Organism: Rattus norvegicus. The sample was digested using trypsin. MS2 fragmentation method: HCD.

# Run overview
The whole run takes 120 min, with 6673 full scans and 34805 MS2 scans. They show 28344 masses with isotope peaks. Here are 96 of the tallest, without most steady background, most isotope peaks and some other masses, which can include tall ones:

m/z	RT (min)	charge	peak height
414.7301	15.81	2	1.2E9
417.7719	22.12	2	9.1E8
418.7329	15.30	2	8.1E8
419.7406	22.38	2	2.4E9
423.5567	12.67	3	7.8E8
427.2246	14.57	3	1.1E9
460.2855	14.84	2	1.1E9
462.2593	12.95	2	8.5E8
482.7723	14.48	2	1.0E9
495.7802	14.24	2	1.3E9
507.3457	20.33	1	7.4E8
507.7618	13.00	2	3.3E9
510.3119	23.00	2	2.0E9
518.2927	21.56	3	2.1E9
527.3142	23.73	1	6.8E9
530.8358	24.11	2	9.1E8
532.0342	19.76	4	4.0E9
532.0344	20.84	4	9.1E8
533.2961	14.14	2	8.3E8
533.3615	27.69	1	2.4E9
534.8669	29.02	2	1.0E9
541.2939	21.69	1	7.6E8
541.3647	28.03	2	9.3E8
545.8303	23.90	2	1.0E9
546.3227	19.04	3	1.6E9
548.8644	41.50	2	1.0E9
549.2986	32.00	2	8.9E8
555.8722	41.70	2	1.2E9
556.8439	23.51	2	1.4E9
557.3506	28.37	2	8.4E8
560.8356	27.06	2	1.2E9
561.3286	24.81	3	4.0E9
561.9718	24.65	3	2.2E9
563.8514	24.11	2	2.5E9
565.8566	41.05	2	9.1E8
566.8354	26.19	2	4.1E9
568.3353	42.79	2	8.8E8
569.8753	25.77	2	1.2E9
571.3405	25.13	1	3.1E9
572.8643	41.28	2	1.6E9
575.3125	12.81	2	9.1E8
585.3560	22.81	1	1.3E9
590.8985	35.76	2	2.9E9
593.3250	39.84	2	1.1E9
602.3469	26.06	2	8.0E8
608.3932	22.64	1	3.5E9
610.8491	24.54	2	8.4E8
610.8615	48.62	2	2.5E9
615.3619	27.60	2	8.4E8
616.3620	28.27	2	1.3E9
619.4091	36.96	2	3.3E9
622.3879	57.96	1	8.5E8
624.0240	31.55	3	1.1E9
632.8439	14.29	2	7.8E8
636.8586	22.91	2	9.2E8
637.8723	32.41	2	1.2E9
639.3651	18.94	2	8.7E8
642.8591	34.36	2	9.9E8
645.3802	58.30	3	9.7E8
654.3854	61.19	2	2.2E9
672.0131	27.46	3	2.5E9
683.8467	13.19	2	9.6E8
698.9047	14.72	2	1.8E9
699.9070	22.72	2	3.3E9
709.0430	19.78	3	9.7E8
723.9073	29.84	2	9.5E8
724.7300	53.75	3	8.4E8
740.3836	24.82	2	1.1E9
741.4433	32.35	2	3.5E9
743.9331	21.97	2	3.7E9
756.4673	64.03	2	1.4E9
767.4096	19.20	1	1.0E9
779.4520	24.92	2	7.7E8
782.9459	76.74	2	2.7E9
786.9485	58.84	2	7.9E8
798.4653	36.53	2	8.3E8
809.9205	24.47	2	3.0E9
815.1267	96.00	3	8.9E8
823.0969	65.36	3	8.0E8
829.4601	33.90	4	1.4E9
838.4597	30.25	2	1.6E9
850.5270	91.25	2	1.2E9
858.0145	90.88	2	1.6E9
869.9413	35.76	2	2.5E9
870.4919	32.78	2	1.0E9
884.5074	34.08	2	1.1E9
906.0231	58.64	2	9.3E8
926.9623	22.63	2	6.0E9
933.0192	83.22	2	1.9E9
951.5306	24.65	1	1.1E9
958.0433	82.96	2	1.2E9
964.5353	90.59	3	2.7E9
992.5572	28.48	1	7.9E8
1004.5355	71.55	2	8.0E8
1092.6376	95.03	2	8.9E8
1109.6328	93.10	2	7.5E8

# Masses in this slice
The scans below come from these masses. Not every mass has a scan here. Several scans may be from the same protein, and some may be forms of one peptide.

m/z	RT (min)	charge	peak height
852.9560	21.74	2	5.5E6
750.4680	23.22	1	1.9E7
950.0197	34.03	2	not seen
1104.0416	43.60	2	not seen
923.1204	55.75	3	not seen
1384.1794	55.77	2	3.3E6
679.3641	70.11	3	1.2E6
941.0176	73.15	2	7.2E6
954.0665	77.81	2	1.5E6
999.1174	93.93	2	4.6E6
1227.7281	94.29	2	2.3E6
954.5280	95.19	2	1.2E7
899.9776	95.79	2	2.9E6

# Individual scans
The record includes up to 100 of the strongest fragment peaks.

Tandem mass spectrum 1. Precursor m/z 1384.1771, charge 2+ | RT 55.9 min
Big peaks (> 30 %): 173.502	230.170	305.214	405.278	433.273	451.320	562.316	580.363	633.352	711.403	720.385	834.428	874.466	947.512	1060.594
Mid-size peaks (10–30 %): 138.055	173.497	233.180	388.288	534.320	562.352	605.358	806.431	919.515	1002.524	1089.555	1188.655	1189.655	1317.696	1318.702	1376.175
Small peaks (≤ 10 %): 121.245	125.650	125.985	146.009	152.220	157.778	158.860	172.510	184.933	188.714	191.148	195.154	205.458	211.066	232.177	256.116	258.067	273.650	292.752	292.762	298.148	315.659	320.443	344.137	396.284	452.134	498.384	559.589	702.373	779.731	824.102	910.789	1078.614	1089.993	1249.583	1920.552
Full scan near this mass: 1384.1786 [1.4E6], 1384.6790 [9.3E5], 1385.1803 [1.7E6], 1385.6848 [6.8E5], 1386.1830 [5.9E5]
Suggested sequence: [TMTpro]-QEASNLLQESNC[Carbamidomethyl]SQYMEK[TMTpro]
ID confidence: 99%
Labelled peaks: 305.214 (cleaved tag), 405.278 (a1), 433.273 (b1), 451.320 (y1), 534.320 (a2), 562.316 (b2), 562.352 (y2-H2O), 580.363 (y2), 605.358 (a3), 633.352 (b3), 702.373 (b4-H2O), 711.403 (y3), 720.385 (b4), 806.431 (a5), 834.428 (b5), 874.466 (y4), 919.515 (a6), 947.512 (b6), 1002.524 (y5), 1060.594 (b7), 1089.555 (y6), 1188.655 (b8), 1189.655 (b8 isotope), 1249.583 (y7), 1317.696 (b9), 1318.702 (b9 isotope)

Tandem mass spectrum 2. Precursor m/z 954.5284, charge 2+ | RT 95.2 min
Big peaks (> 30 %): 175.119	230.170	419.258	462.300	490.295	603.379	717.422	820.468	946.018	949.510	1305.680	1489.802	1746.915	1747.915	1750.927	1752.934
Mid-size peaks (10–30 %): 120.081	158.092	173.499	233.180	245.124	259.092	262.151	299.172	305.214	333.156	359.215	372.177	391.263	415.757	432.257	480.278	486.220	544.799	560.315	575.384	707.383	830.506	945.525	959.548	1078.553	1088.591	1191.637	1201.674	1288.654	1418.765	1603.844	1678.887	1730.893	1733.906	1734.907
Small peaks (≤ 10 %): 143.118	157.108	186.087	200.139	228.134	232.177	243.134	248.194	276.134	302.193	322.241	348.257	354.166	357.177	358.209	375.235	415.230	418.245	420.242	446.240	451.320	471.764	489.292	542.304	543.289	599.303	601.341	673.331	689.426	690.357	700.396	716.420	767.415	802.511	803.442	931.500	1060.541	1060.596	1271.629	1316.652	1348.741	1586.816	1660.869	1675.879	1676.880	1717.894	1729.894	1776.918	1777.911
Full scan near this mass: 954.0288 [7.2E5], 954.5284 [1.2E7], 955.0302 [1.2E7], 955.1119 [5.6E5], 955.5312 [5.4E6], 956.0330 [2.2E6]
Suggested sequence: [TMTpro]-NAINIEELFQGISR
ID confidence: 99%
Labelled peaks: 120.081 (imm. F), 157.108 (y1-H2O), 158.092 (y1-NH3), 175.119 (y1), 186.087 (int(QG)), 200.139 (int(IN-CO)), 228.134 (int(IN)), 243.134 (int(IE)), 245.124 (y2-NH3), 259.092 (int(EE)), 262.151 (y2), 276.134 (int(FQ)), 299.172 (int(AIN)), 305.214 (cleaved tag), 333.156 (int(FQG)), 354.166 (int(IEE-H2O)), 357.177 (int(NIE)), 358.209 (y3-NH3), 372.177 (int(IEE)), 375.235 (y3), 391.263 (a1), 415.230 (y4-NH3), 419.258 (b1), 432.257 (y4), 446.240 (int(LFQG)), 462.300 (a2), 486.220 (int(NIEE)), 490.295 (b2), 542.304 (y5-H2O), 543.289 (y5-NH3), 560.315 (y5), 575.384 (a3), 603.379 (b3), 689.426 (a4), 690.357 (y6-NH3), 700.396 (b4-NH3), 707.383 (y6), 717.422 (b4), 802.511 (a5), 803.442 (y7-NH3), 820.468 (y7), 830.506 (b5), 931.500 (y8-H2O), 945.525 (parent-H2O++), 946.018 (parent-NH3++), 949.510 (y8), 959.548 (b6), 1060.541 (y9-H2O), 1060.596 (a7), 1078.553 (y9), 1088.591 (b7), 1191.637 (y10), 1201.674 (b8), 1288.654 (y11-NH3), 1305.680 (y11), 1348.741 (b9), 1418.765 (y12), 1489.802 (y13)

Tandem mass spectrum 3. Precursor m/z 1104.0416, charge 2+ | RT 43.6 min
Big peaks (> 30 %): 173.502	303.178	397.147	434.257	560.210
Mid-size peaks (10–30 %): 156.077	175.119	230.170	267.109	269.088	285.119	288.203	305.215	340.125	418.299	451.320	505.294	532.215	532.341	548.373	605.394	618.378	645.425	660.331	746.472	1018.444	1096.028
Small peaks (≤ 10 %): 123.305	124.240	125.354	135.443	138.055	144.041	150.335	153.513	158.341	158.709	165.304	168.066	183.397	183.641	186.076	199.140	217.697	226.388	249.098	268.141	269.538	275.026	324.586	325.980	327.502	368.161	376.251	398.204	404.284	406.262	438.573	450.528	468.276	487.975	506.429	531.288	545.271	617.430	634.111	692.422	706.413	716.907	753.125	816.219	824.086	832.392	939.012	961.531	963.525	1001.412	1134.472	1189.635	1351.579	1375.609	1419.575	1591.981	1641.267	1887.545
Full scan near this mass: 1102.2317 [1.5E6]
Suggested sequence: [TMTpro]-EALSQQLDNEDELDQR
ID confidence: 99%
Labelled peaks: 175.119 (y1), 303.178 (y2), 305.215 (cleaved tag), 406.262 (a1), 434.257 (b1), 505.294 (b2), 531.288 (y4), 618.378 (b3), 660.331 (y5), 961.531 (b6), 1001.412 (y8-NH3), 1018.444 (y8), 1189.635 (b8)

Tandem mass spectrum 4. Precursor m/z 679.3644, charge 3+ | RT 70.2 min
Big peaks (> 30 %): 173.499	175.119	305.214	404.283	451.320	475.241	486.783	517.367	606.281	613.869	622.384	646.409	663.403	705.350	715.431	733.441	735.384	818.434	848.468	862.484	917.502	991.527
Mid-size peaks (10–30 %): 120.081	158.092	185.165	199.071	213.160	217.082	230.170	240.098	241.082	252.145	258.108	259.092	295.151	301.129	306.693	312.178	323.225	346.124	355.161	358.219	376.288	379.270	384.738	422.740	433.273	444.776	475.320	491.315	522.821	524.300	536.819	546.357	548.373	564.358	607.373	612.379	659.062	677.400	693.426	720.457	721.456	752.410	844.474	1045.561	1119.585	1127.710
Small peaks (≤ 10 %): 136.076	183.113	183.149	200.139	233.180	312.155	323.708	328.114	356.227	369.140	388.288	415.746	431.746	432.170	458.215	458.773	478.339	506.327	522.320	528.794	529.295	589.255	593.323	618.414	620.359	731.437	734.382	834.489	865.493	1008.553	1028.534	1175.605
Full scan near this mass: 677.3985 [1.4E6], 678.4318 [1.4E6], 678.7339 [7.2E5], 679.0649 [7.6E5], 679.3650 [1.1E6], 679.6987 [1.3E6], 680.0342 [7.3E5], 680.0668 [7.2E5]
Suggested sequence: [TMTpro]-VLESEEQVLVMYHR
ID confidence: 99%
Labelled peaks: 136.076 (imm. Y), 158.092 (y1-NH3), 175.119 (y1), 185.165 (int(VL-CO)), 199.071 (int(ES-H2O)), 213.160 (int(VL)), 217.082 (int(ES)), 240.098 (int(EQ-H2O)), 241.082 (int(EE-H2O)), 258.108 (int(EQ)), 259.092 (int(EE)), 295.151 (y2-NH3), 301.129 (int(YH)), 305.214 (cleaved tag), 312.178 (y2), 328.114 (int(ESE-H2O)), 346.124 (int(ESE)), 376.288 (a1), 404.283 (b1), 432.170 (int(MYH)), 458.215 (y3-NH3), 475.241 (y3), 517.367 (b2), 589.255 (y4-NH3), 606.281 (y4), 618.414 (a3), 646.409 (b3), 705.350 (y5), 715.431 (b4-H2O), 733.441 (b4), 818.434 (y6), 834.489 (a5), 844.474 (b5-H2O), 862.484 (b5), 917.502 (y7), 991.527 (b6), 1028.534 (y8-NH3), 1045.561 (y8), 1119.585 (b7)

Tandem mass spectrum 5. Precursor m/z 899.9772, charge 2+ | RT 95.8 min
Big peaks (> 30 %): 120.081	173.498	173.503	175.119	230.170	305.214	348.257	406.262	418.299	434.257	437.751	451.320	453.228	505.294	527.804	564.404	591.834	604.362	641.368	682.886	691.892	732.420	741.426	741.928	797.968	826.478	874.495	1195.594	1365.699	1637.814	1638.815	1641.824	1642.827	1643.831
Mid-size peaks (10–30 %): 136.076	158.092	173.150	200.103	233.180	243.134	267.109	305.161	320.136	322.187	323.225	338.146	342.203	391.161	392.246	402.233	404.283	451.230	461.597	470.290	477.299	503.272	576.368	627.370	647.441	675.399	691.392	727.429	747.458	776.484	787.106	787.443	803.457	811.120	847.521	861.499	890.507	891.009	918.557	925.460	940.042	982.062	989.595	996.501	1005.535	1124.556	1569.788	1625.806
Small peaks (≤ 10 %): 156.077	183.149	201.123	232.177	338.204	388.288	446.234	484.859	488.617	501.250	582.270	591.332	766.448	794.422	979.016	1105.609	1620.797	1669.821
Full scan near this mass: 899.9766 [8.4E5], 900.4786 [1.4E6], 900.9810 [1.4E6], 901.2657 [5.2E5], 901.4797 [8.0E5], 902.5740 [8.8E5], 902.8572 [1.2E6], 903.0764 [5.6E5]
Suggested sequence: [TMTpro]-EAVAQAMVLEMFR
ID confidence: 99%
Labelled peaks: 120.081 (imm. F), 158.092 (y1-NH3), 175.119 (y1), 305.161 (y2-NH3), 305.214 (cleaved tag), 322.187 (y2), 342.203 (int(VLE)), 406.262 (a1), 434.257 (b1), 453.228 (y3), 477.299 (a2), 505.294 (b2), 576.368 (a3), 582.270 (y4), 604.362 (b3), 675.399 (b4), 794.422 (y6), 803.457 (b5), 874.495 (b6), 925.460 (y7), 996.501 (y8), 1005.535 (b7), 1124.556 (y9), 1195.594 (y10), 1365.699 (y12)

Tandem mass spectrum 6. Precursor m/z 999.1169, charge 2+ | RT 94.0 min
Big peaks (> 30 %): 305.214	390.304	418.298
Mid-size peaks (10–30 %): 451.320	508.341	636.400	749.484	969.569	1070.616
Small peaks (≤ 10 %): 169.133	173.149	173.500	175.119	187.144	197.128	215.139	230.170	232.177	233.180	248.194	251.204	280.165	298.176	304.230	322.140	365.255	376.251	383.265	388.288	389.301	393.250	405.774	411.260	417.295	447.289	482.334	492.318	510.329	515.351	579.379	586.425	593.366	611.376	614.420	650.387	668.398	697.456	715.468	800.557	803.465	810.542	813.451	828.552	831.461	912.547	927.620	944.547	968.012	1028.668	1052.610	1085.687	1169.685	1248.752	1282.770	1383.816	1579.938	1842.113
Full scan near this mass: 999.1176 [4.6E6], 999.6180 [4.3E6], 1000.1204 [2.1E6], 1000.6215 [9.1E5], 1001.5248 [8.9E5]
Suggested sequence: [TMTpro]-IPVTIVTGYLGAGK[TMTpro]
ID confidence: 99%
Labelled peaks: 169.133 (int(PV-CO)), 187.144 (int(TI-CO)), 197.128 (int(PV)), 215.139 (int(TI)), 280.165 (int(PVT-H2O)), 298.176 (int(PVT)), 305.214 (cleaved tag), 322.140 (int(TGY)), 390.304 (a1), 411.260 (int(PVTI)), 418.298 (b1), 451.320 (y1), 508.341 (y2), 510.329 (int(PVTIV)), 515.351 (b2), 579.379 (y3), 586.425 (a3), 611.376 (int(PVTIVT)), 614.420 (b3), 636.400 (y4), 697.456 (b4-H2O), 715.468 (b4), 749.484 (y5), 800.557 (a5), 810.542 (b5-H2O), 828.552 (b5), 912.547 (y6), 927.620 (b6), 969.569 (y7), 1028.668 (b7), 1052.610 (y8-H2O), 1070.616 (y8), 1085.687 (b8), 1169.685 (y9), 1248.752 (b9), 1282.770 (y10), 1383.816 (y11), 1579.938 (y13)

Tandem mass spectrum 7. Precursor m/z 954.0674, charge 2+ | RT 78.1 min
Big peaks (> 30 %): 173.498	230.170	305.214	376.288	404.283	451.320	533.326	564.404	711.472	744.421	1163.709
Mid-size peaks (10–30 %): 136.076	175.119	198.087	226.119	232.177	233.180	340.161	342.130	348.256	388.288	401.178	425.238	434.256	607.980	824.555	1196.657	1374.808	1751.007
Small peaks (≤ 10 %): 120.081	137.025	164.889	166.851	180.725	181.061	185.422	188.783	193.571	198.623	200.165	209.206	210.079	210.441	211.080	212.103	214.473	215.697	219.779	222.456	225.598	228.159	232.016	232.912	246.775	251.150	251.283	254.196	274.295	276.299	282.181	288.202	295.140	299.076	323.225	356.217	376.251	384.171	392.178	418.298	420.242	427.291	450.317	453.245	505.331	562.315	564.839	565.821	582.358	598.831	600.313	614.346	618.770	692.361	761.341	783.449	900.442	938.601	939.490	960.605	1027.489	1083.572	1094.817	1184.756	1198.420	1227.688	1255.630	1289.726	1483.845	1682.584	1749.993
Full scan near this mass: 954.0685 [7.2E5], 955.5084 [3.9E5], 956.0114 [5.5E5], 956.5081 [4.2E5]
Suggested sequence: [TMTpro]-VEPNPQNLFLK[TMTpro]
ID confidence: 99%
Labelled peaks: 120.081 (imm. F), 212.103 (int(PN)), 226.119 (int(PQ)), 305.214 (cleaved tag), 340.161 (int(NPQ)), 376.288 (a1), 404.283 (b1), 451.320 (y1), 453.245 (int(PQNL)), 505.331 (a2), 533.326 (b2), 564.404 (y2), 582.358 (y7++), 600.313 (int(PQNLF)), 711.472 (y3), 744.421 (b4), 824.555 (y4), 938.601 (y5), 1083.572 (b7), 1163.709 (y7), 1196.657 (b8), 1374.808 (y9)

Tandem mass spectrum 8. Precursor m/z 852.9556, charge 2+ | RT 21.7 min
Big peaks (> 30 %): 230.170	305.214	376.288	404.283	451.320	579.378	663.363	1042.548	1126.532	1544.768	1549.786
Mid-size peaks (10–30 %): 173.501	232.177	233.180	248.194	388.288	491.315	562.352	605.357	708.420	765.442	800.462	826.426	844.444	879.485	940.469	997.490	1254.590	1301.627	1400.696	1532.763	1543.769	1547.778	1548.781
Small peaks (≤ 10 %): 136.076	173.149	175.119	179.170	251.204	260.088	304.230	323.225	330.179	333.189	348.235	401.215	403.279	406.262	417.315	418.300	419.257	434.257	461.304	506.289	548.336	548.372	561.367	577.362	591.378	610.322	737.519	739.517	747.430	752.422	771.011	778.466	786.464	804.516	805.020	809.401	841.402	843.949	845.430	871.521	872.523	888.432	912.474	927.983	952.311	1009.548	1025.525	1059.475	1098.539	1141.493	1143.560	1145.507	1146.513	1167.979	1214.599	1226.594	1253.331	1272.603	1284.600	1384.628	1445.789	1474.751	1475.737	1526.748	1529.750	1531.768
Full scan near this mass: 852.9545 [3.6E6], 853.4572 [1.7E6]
Suggested sequence: [TMTpro]-VSGDYNGEQK[TMTpro]
ID confidence: 99%
Labelled peaks: 136.076 (imm. Y), 260.088 (int(SGD)), 305.214 (cleaved tag), 376.288 (a1), 404.283 (b1), 451.320 (y1), 491.315 (b2), 548.336 (b3), 561.367 (y2-H2O), 562.352 (y2-NH3), 579.378 (y2), 663.363 (b4), 708.420 (y3), 747.430 (y4-H2O), 765.442 (y4), 826.426 (b5), 843.949 (parent-H2O++), 844.444 (parent-NH3++), 879.485 (y5), 912.474 (a6), 940.469 (b6), 997.490 (b7), 1025.525 (y6-NH3), 1042.548 (y6), 1098.539 (a8), 1126.532 (b8), 1214.599 (y8), 1226.594 (a9), 1254.590 (b9), 1284.600 (y9-NH3), 1301.627 (y9)

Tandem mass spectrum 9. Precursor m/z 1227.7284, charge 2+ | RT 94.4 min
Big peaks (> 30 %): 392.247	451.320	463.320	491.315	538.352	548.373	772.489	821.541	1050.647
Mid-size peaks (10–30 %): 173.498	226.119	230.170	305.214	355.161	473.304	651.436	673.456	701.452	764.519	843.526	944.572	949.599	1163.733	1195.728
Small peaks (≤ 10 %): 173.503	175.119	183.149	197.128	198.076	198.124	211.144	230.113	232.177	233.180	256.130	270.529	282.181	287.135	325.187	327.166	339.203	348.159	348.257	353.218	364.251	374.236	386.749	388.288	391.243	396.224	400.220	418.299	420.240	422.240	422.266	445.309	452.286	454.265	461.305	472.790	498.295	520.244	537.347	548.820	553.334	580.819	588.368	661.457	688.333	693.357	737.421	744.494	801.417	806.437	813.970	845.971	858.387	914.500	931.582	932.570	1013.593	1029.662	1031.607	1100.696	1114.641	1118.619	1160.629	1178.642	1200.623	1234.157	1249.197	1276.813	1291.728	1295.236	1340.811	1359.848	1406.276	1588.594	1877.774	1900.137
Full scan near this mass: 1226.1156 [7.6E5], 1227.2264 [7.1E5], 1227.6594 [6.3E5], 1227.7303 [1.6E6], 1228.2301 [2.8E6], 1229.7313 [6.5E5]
Suggested sequence: [TMTpro]-SVPLAATSM[Oxidation]LITQGLISK[TMTpro]
ID confidence: 99%
Labelled peaks: 183.149 (int(PL-CO)), 197.128 (int(VP)), 211.144 (int(PL)), 230.113 (int(TQ)), 282.181 (int(PLA)), 287.135 (int(TQG)), 305.214 (cleaved tag), 348.159 (int(SM[Oxidation]L)), 353.218 (int(PLAA)), 364.251 (a1), 392.247 (b1), 400.220 (int(ITQG)), 451.320 (y1), 454.265 (int(PLAAT)), 463.320 (a2), 473.304 (b2-H2O), 491.315 (b2), 538.352 (y2), 588.368 (b3), 651.436 (y3), 673.456 (a4), 701.452 (b4), 744.494 (a5), 764.519 (y4), 772.489 (b5), 821.541 (y5), 843.526 (b6), 931.582 (y6-H2O), 932.570 (y6-NH3), 944.572 (b7), 949.599 (y6), 1013.593 (b8-H2O), 1031.607 (b8), 1050.647 (y7), 1114.641 (b9-CH4SO), 1160.629 (b9-H2O), 1163.733 (y8), 1178.642 (b9), 1195.728 (parent-CH4SO++), 1276.813 (y9), 1291.728 (b10), 1340.811 (b11-CH4SO), 1359.848 (y10-CH4SO), 1900.137 (y16-CH4SO)

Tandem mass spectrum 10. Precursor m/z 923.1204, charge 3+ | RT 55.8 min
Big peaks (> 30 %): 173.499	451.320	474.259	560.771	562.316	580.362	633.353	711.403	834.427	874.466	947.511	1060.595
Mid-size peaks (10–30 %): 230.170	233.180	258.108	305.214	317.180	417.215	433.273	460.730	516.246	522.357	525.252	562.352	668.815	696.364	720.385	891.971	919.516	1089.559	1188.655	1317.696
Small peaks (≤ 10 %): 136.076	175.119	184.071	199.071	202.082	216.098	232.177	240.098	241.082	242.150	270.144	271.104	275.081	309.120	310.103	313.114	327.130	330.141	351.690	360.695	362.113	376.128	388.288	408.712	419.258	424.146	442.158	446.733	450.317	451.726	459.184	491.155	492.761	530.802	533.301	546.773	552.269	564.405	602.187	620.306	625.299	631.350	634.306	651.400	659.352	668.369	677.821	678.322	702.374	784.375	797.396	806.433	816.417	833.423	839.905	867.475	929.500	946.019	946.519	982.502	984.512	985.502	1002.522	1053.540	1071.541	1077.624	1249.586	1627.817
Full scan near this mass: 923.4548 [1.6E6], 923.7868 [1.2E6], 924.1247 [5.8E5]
Same neutral mass as scan 1, at another charge and at about the same time. The peaks in common include that scan's b9, y1, y2, y3, y4, y5, y6 and y7.
Suggested sequence: [TMTpro]-QEASNLLQESNC[Carbamidomethyl]SQYMEK[TMTpro]
ID confidence: 99%
Labelled peaks: 136.076 (imm. Y), 184.071 (int(SN-H2O)), 202.082 (int(SN)), 216.098 (int(SQ)), 240.098 (int(QE-H2O)), 242.150 (int(LQ)), 258.108 (int(QE)), 275.081 (int(NC[Carbamidomethyl])), 305.214 (cleaved tag), 362.113 (int(SNC[Carbamidomethyl])), 376.128 (int(C[Carbamidomethyl]SQ)), 433.273 (b1), 451.320 (y1), 459.184 (int(QESN)), 491.155 (int(ESNC[Carbamidomethyl])), 492.761 (y5-H2O++), 562.316 (b2), 562.352 (y2-H2O), 580.362 (y2), 625.299 (y7++), 633.353 (b3), 702.374 (b4-H2O), 711.403 (y3), 720.385 (b4), 806.433 (a5), 816.417 (b5-H2O), 834.427 (b5), 874.466 (y4), 919.516 (a6), 929.500 (b6-H2O), 947.511 (b6), 984.512 (y5-H2O), 985.502 (y5-NH3), 1002.522 (y5), 1060.595 (b7), 1071.541 (y6-H2O), 1089.559 (y6), 1188.655 (b8), 1249.586 (y7), 1317.696 (b9)

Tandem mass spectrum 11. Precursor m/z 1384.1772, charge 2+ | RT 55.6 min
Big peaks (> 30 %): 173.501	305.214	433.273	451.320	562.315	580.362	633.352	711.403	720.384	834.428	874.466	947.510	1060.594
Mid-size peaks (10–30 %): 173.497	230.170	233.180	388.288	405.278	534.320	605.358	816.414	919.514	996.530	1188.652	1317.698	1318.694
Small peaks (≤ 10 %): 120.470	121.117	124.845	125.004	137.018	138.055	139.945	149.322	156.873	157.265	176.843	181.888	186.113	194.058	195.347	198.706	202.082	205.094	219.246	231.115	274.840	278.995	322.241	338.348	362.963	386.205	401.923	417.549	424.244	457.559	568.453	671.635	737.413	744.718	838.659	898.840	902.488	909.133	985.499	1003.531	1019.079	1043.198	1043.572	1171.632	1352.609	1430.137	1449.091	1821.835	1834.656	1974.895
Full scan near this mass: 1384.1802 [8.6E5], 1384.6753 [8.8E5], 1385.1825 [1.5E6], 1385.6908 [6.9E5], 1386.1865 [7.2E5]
The same precursor as scan 1 and at about the same time. Recurring here: scan 1's b6, b7, b8, b9, y1, y2, y3 and y4.
Suggested sequence: [TMTpro]-QEASNLLQESNC[Carbamidomethyl]SQYMEK[TMTpro]
ID confidence: 99%
Labelled peaks: 202.082 (int(SN)), 305.214 (cleaved tag), 386.205 (int(ASNL)), 405.278 (a1), 433.273 (b1), 451.320 (y1), 534.320 (a2), 562.315 (b2), 580.362 (y2), 605.358 (a3), 633.352 (b3), 711.403 (y3), 720.384 (b4), 816.414 (b5-H2O), 834.428 (b5), 874.466 (y4), 919.514 (a6), 947.510 (b6), 985.499 (y5-NH3), 1043.572 (b7-NH3), 1060.594 (b7), 1171.632 (b8-NH3), 1188.652 (b8), 1317.698 (b9), 1318.694 (b9 isotope)

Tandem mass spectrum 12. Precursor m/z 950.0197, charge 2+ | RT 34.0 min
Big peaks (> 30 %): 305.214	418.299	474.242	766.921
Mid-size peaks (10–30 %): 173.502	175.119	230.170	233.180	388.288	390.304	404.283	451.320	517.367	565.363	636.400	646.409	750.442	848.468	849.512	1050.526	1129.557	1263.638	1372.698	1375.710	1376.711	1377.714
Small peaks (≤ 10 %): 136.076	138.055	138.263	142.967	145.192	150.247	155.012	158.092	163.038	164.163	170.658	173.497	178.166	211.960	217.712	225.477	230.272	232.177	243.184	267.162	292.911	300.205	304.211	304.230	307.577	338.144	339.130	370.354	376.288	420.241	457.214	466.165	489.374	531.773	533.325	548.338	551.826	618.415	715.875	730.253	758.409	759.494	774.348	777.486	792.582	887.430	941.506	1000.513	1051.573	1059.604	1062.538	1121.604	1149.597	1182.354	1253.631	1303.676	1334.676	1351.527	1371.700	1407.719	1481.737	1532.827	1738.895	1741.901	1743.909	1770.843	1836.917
Suggested sequence: [TMTpro]-LVESDSDVNANK[TMTpro]
ID confidence: 99%
Labelled peaks: 305.214 (cleaved tag), 390.304 (a1), 418.299 (b1), 451.320 (y1), 489.374 (a2), 517.367 (b2), 548.338 (y2-NH3), 565.363 (y2), 618.415 (a3), 636.400 (y3), 646.409 (b3), 750.442 (y4), 848.468 (b5), 849.512 (y5), 941.506 (parent-NH3++), 1050.526 (b7), 1051.573 (y7), 1121.604 (a8), 1149.597 (b8), 1253.631 (y9), 1263.638 (b9), 1334.676 (b10), 1481.737 (y11)

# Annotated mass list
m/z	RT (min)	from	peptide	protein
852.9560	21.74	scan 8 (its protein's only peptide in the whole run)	[TMTpro]-VSGDYNGEQK[TMTpro]	Plcl1 (rests on one peptide)
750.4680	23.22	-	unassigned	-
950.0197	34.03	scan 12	[TMTpro]-LVESDSDVNANK[TMTpro]	Nav1
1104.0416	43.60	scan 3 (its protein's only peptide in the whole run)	[TMTpro]-EALSQQLDNEDELDQR	Arl13b (rests on one peptide)
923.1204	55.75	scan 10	[TMTpro]-QEASNLLQESNC[Carbamidomethyl]SQYMEK[TMTpro]	Cul2
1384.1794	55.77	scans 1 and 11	[TMTpro]-QEASNLLQESNC[Carbamidomethyl]SQYMEK[TMTpro]	Cul2
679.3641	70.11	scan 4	[TMTpro]-VLESEEQVLVMYHR	Cul2
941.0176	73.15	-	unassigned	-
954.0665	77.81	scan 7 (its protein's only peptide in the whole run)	[TMTpro]-VEPNPQNLFLK[TMTpro]	Sh3pxd2b (rests on one peptide)
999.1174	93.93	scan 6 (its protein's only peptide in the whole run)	[TMTpro]-IPVTIVTGYLGAGK[TMTpro]	Zng1 (rests on one peptide)
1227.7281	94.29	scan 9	[TMTpro]-SVPLAATSM[Oxidation]LITQGLISK[TMTpro]	Ociad1
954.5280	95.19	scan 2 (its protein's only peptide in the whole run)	[TMTpro]-NAINIEELFQGISR	Rab31 (rests on one peptide)
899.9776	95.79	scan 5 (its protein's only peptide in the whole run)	[TMTpro]-EAVAQAMVLEMFR	Nlrx1 (rests on one peptide)

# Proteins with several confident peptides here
- Scans 1, 4, 10 and 11: 2 peptides of Cullin 2 (Cul2, D4A0H4). These scans cover residues 76-89 and 221-238 of its 745 residues.